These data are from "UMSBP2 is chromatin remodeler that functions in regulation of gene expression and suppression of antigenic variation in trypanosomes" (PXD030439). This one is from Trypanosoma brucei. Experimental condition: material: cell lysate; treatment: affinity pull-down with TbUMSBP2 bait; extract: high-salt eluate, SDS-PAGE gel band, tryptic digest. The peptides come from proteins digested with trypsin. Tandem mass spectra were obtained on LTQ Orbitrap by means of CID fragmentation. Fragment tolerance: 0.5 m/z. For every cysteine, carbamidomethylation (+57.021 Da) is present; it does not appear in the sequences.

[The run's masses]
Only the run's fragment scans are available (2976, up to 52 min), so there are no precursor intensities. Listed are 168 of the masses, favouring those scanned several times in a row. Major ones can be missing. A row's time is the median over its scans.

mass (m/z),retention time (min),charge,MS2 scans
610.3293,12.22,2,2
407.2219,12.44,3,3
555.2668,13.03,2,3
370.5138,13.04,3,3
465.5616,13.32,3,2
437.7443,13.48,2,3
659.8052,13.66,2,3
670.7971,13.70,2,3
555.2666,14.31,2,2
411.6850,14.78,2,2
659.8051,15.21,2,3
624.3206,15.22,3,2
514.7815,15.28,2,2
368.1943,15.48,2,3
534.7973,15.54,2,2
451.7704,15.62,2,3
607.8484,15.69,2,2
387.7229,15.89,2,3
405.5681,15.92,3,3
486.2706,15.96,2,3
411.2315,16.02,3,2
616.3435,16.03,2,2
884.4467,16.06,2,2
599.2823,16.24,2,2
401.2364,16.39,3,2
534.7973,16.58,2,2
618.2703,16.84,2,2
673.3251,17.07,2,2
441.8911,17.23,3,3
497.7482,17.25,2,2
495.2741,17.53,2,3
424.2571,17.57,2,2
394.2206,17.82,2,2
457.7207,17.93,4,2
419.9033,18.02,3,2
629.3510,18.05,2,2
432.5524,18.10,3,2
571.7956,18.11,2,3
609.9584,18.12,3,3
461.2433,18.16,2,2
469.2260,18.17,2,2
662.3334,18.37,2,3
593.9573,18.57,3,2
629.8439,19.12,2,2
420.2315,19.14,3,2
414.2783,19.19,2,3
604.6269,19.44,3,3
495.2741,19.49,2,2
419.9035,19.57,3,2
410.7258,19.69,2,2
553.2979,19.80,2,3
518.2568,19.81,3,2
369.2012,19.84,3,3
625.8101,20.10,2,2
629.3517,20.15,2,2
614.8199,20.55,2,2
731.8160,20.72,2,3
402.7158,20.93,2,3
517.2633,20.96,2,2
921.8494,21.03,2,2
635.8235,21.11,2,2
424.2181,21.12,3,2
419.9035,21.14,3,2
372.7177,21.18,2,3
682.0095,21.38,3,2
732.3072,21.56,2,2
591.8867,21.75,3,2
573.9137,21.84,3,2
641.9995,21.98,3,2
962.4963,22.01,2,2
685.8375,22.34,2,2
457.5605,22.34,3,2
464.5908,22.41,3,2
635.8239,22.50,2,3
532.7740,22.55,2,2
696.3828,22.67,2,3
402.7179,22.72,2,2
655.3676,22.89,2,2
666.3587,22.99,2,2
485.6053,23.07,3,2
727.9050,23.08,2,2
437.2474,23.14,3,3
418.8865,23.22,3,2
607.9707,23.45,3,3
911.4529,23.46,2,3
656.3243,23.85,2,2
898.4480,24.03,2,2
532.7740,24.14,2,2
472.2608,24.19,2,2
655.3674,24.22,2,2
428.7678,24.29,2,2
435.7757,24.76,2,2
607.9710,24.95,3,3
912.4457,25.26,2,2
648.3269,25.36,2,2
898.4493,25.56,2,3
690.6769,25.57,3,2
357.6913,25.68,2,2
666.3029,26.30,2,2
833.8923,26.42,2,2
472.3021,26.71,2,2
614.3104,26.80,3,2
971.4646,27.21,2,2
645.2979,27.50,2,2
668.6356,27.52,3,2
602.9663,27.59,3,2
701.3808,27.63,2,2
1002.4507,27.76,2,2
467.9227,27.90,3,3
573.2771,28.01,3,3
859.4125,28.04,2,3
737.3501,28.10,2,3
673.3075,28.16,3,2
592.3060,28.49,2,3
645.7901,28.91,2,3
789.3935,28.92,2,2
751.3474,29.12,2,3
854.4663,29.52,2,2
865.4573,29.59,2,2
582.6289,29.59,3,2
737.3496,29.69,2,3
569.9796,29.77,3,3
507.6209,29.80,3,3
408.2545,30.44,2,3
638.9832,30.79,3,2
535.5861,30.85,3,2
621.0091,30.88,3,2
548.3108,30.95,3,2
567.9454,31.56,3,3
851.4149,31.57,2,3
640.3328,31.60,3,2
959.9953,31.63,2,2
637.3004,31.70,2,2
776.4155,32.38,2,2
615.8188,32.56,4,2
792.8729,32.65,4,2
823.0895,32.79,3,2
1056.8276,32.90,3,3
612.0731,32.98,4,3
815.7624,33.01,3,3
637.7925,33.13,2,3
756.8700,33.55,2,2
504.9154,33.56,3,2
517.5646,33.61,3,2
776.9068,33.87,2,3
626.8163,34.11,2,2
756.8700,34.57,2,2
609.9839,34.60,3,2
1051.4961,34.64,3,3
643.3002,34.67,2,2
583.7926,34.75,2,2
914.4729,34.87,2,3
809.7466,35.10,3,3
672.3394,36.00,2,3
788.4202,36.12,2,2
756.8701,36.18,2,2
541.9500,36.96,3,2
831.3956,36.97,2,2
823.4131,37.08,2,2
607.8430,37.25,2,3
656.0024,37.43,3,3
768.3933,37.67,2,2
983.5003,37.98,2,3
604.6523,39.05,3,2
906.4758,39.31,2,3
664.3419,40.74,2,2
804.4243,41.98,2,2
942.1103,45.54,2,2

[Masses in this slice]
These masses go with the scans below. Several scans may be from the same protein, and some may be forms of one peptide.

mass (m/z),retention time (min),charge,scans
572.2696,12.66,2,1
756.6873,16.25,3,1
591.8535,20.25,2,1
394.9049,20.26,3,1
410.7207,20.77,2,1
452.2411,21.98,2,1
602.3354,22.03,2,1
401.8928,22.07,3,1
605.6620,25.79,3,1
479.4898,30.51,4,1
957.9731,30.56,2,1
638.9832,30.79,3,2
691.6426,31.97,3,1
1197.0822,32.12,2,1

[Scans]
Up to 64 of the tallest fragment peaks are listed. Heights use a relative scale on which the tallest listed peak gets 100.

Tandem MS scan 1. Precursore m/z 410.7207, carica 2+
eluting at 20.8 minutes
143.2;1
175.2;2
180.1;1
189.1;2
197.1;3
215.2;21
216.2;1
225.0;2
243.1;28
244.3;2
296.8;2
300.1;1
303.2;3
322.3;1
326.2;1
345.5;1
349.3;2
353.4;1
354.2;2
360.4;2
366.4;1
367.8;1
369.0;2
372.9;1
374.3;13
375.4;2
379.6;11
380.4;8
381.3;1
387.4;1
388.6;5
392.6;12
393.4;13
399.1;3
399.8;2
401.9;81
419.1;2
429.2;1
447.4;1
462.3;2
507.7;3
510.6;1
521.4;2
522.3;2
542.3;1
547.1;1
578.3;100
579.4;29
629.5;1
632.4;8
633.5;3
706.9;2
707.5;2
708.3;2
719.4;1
What each peak is:
y2: 303.2
y3: 374.3
y4: 521.4
y5: 578.3
y6^2: 354.2
b2: 243.1
a2: 215.2
precursor-18^2: 401.9
y3+i: 375.4
y5+i: 579.4
Match: LEGFAQR
Estimated confidence: very high, 99%
Other possibilities: none

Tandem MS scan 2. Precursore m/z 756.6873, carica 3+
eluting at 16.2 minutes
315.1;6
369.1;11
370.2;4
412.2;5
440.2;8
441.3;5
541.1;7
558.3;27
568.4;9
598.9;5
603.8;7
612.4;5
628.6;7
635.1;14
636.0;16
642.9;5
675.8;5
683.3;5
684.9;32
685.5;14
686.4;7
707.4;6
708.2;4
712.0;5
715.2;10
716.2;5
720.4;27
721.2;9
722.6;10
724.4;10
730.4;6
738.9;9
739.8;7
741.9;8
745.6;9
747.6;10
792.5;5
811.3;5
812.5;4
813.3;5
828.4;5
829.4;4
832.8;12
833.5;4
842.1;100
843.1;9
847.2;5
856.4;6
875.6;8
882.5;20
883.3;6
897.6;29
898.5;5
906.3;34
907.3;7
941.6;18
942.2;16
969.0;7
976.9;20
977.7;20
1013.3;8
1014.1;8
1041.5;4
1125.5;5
What each peak is:
y3: 315.1
y6: 558.3
y9: 828.4
y14^2: 684.9
y15^2: 720.4
y17^2: 813.3
y18^2: 842.1
y19^2: 906.3
y20^2: 941.6
y21^2: 976.9
y22^2: 1041.5
b4-18: 369.1
b5-18: 440.2
b8-17: 683.3
b10-18: 882.5
b16-18^2: 747.6
Match: EGEAAQGGEAPKEGEAAQGGEAPK
Estimated confidence: very high, 99%
Other possibilities: none

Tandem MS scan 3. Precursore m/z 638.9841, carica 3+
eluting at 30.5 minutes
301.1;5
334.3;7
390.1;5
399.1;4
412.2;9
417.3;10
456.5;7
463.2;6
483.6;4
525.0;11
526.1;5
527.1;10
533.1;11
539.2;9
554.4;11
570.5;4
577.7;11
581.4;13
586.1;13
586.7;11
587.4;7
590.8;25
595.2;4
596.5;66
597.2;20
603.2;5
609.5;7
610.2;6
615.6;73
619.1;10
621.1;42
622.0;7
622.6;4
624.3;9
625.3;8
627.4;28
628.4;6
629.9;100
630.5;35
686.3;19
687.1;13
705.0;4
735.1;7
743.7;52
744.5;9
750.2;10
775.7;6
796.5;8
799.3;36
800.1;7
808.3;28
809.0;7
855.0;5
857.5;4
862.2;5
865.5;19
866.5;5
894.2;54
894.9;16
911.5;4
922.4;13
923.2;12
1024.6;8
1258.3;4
What each peak is:
y3: 417.3
y4: 554.4
y5^2: 334.3
y6: 796.5
y7: 911.5
y8: 1024.6
y9^2: 581.4
y10^2: 629.9
y11^2: 686.3
y12^2: 743.7
y13^2: 808.3
y13^3: 539.2
y14^2: 865.5
y14^3: 577.7
y15^2: 894.2
y15^3: 596.5
y16^2: 922.4
y16^3: 615.6
b4: 301.1
b14^2: 750.2
b5-18: 412.2
b6-17: 527.1
Match: AGGDENLPHLDELHLER
Estimated confidence: very high, 99%
Other possibilities: none

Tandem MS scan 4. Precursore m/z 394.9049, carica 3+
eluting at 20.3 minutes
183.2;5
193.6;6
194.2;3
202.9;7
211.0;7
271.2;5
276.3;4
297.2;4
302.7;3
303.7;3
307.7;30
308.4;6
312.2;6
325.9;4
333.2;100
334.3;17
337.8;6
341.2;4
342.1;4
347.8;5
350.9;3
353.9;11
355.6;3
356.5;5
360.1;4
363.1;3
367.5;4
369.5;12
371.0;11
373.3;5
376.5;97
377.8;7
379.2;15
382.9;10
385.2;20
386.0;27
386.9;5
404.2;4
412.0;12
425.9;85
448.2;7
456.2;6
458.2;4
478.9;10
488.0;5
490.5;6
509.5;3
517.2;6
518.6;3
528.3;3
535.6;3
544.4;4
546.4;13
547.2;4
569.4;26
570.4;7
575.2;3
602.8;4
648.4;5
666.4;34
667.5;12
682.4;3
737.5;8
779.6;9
What each peak is:
y3: 333.2
y4: 404.2
y6^2: 307.7
y9^2: 478.9
b5: 569.4
b6: 666.4
b7: 779.6
b8^2: 425.9
b5+i: 570.4
b6+i: 667.5
Match: IIRGEPLAGTR
Estimated confidence: very high, 99%
Other possibilities: none

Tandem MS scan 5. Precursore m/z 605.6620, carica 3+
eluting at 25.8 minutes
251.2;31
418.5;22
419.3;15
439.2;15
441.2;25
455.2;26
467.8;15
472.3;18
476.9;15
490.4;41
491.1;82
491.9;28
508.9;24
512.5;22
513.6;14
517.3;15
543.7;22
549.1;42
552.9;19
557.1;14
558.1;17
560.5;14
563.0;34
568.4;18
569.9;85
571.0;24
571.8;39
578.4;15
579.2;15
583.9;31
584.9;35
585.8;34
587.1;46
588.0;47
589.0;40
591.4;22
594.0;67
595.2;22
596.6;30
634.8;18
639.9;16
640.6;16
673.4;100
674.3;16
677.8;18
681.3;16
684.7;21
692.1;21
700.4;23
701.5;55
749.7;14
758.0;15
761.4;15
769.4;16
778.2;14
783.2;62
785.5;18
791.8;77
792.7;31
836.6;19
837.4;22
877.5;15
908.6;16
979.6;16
What each peak is:
y4: 517.3
y6: 673.4
y7: 836.6
y14^2: 783.2
b2: 251.2
b7: 837.4
b8: 908.6
b9: 979.6
b9^2: 490.4
b10^2: 571.8
y6+i: 674.3
Match: IHSKEEIAAYGVELQK
Estimated confidence: high, 90%
Other possibilities: none

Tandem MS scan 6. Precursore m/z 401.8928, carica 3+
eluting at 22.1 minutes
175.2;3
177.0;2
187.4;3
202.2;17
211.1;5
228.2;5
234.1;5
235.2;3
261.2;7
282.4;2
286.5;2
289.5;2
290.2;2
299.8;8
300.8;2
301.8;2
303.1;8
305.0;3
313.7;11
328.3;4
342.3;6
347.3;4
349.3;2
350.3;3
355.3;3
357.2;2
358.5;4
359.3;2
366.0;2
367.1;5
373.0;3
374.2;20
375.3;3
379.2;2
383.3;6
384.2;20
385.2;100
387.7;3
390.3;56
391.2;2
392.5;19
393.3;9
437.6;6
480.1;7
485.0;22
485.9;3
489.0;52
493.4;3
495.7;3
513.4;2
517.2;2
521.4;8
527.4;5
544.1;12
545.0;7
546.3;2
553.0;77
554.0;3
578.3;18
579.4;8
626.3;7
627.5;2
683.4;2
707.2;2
Compared with scan 1, the neutral mass is about 383.23 Da heavier. Shared peaks include that scan's y2, y3, y4 and y5. Moved by the same mass: that scan's b2 to 626.3 (b5 here).
What each peak is:
y1: 175.2
y2: 303.1
y3: 374.2
y4: 521.4
y5: 578.3
y8^2: 489.0
y9^2: 553.0
b3: 384.2
b5: 626.3
b5^2: 313.7
b6: 683.4
b3-17: 367.1
y3+i: 375.3
y5+i: 579.4
Match: VQRLEGFAQR
Estimated confidence: very high, 99%
Other possibilities: none

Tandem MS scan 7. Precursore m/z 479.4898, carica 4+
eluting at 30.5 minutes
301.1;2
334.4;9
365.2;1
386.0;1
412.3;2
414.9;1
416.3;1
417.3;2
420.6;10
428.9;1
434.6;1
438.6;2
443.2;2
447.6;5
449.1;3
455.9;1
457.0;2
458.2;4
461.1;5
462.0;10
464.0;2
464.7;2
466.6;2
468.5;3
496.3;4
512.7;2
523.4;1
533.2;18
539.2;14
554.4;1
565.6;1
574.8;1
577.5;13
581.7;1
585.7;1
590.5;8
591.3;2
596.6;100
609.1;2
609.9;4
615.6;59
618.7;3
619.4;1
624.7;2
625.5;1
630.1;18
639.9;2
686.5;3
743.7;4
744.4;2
The same neutral mass as scan 3, in a different charge state and at about the same time. Recurring here: scan 3's y5^2, y10^2, y11^2, y12^2, y13^3, y14^3, y15^3 and y16^3.
What each peak is:
y5^2: 334.4
y10^2: 630.1
y10^3: 420.6
y11^2: 686.5
y12^2: 743.7
y13^3: 539.2
y14^3: 577.5
y15^3: 596.6
y16^3: 615.6
b4: 301.1
y13-18^3: 533.2
Match: AGGDENLPHLDELHLER
Estimated confidence: very high, 99%
Other possibilities: none

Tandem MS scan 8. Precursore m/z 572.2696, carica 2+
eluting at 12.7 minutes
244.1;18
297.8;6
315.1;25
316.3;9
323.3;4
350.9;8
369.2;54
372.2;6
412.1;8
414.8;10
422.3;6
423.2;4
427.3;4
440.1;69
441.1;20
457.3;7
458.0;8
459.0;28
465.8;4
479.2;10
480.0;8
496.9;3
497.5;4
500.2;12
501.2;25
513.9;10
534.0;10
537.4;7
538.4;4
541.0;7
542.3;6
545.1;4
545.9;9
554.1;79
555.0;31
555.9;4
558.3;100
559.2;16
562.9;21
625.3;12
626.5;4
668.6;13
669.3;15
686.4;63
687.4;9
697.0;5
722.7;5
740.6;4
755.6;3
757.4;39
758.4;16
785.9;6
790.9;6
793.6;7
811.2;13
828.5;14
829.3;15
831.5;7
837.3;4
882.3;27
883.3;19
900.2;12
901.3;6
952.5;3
Compared with scan 2, the neutral mass is about 1124.52 Da lighter. Shared peaks include scan 2's y3, y6 and y9. Shifted by that mass, divided by the ion's charge: that scan's y21^2 to 414.8 (y9^2 here), y22^2 to 479.2 (y10^2 here).
What each peak is:
y2: 244.1
y3: 315.1
y5: 501.2
y6: 558.3
y7: 686.4
y8: 757.4
y9: 828.5
y9^2: 414.8
y10^2: 479.2
b9: 829.3
b10: 900.2
y4-17: 427.3
y7-17: 669.3
b4-18: 369.2
b5-18: 440.1
b7-18: 625.3
b9-18: 811.2
b10-18: 882.3
b5-18+i: 441.1
y6+i: 559.2
y7+i: 687.4
y8+i: 758.4
b10-18+i: 883.3
b10+i: 901.3
Match: EGEAAQGGEAPK
Estimated confidence: very high, 99%
Other possibilities: none

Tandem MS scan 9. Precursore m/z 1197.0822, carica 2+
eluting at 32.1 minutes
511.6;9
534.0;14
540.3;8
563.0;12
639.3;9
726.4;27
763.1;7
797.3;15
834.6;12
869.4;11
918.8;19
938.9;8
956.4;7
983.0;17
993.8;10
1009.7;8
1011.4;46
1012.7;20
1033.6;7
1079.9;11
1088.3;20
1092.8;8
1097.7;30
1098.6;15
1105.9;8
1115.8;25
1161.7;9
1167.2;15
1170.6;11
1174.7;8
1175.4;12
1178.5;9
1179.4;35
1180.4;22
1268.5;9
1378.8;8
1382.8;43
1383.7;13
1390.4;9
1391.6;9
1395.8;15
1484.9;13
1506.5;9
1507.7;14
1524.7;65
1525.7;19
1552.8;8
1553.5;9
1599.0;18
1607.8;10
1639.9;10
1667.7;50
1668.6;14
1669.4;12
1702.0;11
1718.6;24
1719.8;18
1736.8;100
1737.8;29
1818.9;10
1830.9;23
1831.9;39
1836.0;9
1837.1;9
What each peak is:
y6: 726.4
y7: 797.3
y9: 1011.4
y12: 1395.8
y13: 1524.7
y13^2: 763.1
y14: 1639.9
y15: 1736.8
y16: 1836.0
y17^2: 983.0
y19^2: 1097.7
y20^2: 1161.7
b8: 869.4
b12: 1382.8
b15: 1667.7
b15^2: 834.6
b16: 1830.9
y13-17: 1507.7
y16-17: 1818.9
b5-18: 540.3
b6-18: 639.3
b12+i: 1383.7
y13+i: 1525.7
b15+i: 1668.6
y15+i: 1737.8
y16+i: 1837.1
Match: AQTQEVPDELRDTLAYTDEAK
Estimated confidence: very high, 99%
Other possibilities: none

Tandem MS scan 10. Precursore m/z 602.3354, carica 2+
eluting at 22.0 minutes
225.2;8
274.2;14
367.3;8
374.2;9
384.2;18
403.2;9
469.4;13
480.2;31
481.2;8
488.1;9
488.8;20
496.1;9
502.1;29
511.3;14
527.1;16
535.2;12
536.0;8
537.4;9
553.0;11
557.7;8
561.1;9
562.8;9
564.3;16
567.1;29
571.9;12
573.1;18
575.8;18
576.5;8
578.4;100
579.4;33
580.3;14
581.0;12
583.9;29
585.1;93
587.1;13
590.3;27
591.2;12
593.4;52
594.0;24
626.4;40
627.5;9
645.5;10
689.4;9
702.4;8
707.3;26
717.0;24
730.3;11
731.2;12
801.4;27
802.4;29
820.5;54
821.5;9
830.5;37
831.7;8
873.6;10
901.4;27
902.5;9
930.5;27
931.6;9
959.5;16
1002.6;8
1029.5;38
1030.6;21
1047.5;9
Same neutral mass as scan 6, in a different charge state and at about the same time. The peaks in common include scan 6's b3, b5, y3, y5, y8^2 and y9^2.
What each peak is:
y3: 374.2
y5: 578.4
y6: 707.3
y7: 820.5
y8^2: 488.8
y9^2: 553.0
b3: 384.2
b5: 626.4
b7: 830.5
b8: 901.4
b9: 1029.5
y6-18: 689.4
y8-17: 959.5
b3-17: 367.3
a4: 469.4
precursor-18^2: 593.4
y5+i: 579.4
b5+i: 627.5
y7+i: 821.5
b8+i: 902.5
b9+i: 1030.6
Match: VQRLEGFAQR
Estimated confidence: very high, 99%
Other possibilities: none

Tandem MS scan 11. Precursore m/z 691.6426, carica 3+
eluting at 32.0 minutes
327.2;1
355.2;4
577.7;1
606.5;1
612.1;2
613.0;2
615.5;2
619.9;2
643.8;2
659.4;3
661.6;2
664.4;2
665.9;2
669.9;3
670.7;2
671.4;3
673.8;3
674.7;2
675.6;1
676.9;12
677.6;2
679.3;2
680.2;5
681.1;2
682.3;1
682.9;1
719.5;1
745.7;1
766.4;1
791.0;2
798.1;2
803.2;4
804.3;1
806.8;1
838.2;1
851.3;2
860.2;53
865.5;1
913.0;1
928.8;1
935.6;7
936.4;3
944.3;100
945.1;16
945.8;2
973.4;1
What each peak is: nothing assigned
Match: not identified

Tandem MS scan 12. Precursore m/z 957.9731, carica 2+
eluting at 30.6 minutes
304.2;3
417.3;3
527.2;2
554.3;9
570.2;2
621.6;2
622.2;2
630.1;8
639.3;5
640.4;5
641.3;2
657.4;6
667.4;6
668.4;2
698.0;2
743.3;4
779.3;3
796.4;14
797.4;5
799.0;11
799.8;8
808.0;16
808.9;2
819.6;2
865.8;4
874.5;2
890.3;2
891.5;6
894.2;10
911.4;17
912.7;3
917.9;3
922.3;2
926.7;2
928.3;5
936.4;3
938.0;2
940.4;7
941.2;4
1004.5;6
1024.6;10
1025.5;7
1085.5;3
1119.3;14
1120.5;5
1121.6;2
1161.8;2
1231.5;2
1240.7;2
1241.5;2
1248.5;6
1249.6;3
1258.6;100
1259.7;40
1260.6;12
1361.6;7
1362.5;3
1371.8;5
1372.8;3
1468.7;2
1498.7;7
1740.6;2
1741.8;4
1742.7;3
Same neutral mass as scan 3, in a different charge state and at about the same time. The peaks in common include scan 3's y3, y4, y6, y7, y8, y10^2, y13^2 and y15^2.
What each peak is:
y2: 304.2
y3: 417.3
y4: 554.3
y5: 667.4
y6: 796.4
y7: 911.4
y8: 1024.6
y9: 1161.8
y10: 1258.6
y10^2: 630.1
y11: 1371.8
y13^2: 808.0
y15^2: 894.2
b7: 657.4
b9: 891.5
b10: 1004.5
b11: 1119.3
b12: 1248.5
b13: 1361.6
b14: 1498.7
y10-18: 1240.7
y12-17: 1468.7
y13-18^2: 799.0
b6-17: 527.2
b7-18: 639.3
b9-17: 874.5
b12-17: 1231.5
y5+i: 668.4
y6+i: 797.4
y8+i: 1025.5
b12+i: 1249.6
y10+i: 1259.7
b13+i: 1362.5
y11+i: 1372.8
Match: AGGDENLPHLDELHLER
Estimated confidence: very high, 99%
Other possibilities: none

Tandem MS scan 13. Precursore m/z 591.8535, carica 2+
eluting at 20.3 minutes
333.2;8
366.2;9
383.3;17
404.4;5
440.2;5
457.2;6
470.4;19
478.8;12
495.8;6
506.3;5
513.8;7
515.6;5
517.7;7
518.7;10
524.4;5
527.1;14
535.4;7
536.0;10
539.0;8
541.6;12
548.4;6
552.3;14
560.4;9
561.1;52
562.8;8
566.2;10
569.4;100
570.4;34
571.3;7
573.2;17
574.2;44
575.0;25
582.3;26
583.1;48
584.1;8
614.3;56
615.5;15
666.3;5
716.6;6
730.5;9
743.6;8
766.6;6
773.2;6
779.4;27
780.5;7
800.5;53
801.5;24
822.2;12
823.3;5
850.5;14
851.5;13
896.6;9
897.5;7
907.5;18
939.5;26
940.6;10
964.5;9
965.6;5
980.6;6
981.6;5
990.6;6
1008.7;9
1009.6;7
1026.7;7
The same neutral mass as scan 4, at another charge and at about the same time. Shared peaks include scan 4's b5, b6, b7, y3 and y9^2.
What each peak is:
y3: 333.2
y6: 614.3
y7: 743.6
y8: 800.5
y9^2: 478.8
y10^2: 535.4
b3: 383.3
b4: 440.2
b5: 569.4
b6: 666.3
b7: 779.4
b8: 850.5
b9: 907.5
b10: 1008.7
y9-17: 939.5
b3-17: 366.2
b5-17: 552.3
b10-18: 990.6
a10: 980.6
precursor-18^2: 583.1
b5+i: 570.4
y6+i: 615.5
b7+i: 780.5
y8+i: 801.5
y9-17+i: 940.6
b10+i: 1009.6
Match: IIRGEPLAGTR
Estimated confidence: very high, 99%
Other possibilities: none

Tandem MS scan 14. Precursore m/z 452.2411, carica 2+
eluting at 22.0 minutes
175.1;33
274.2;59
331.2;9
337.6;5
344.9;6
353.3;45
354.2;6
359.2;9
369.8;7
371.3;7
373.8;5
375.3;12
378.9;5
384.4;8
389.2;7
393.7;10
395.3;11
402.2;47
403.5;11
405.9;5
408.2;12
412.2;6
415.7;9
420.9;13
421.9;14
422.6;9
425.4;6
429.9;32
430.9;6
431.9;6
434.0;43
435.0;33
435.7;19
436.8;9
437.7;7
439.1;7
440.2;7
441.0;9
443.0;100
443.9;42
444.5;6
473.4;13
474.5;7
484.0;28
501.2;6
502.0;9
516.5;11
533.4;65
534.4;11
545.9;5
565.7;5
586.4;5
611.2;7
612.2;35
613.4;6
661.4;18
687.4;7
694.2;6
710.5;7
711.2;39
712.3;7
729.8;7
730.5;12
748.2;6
What each peak is:
y1: 175.1
y2: 274.2
y3: 402.2
y4: 533.4
y5: 661.4
y5^2: 331.2
b3: 371.3
precursor-18^2: 443.0
y4+i: 534.4
Match: ELQMQVR
Estimated confidence: very high, 98%
Other possibilities: none

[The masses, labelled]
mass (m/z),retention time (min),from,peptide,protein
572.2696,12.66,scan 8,EGEAAQGGEAPK,DUF4201 domain-containing protein (Q386P9)
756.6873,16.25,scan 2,EGEAAQGGEAPKEGEAAQGGEAPK,DUF4201 domain-containing protein (Q386P9)
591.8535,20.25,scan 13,IIRGEPLAGTR,DUF4201 domain-containing protein (Q386P9)
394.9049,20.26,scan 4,IIRGEPLAGTR,DUF4201 domain-containing protein (Q386P9)
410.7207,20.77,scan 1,LEGFAQR,DUF4201 domain-containing protein (Q386P9)
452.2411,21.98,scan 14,ELQMQVR,DUF4201 domain-containing protein (Q386P9)
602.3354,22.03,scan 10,VQRLEGFAQR,DUF4201 domain-containing protein (Q386P9)
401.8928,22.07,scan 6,VQRLEGFAQR,DUF4201 domain-containing protein (Q386P9)
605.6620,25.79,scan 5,IHSKEEIAAYGVELQK,DUF4201 domain-containing protein (Q386P9)
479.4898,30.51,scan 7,AGGDENLPHLDELHLER,DUF4201 domain-containing protein (Q386P9)
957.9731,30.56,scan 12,AGGDENLPHLDELHLER,DUF4201 domain-containing protein (Q386P9)
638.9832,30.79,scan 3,AGGDENLPHLDELHLER,DUF4201 domain-containing protein (Q386P9)
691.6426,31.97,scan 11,unknown,-
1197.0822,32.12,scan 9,AQTQEVPDELRDTLAYTDEAK,DUF4201 domain-containing protein (Q386P9)

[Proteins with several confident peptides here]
- Scans 1, 2, 3, 4, 5, 6, 7, 8, 9, 10, 12, 13 and 14: 9 peptides of DUF4201 domain-containing protein (Tb11.02.0210, Q386P9). These scans cover residues 31-47, 84-93, 115-130, 159-169, 173-193, 212-218 and 366-389 of its 461 residues.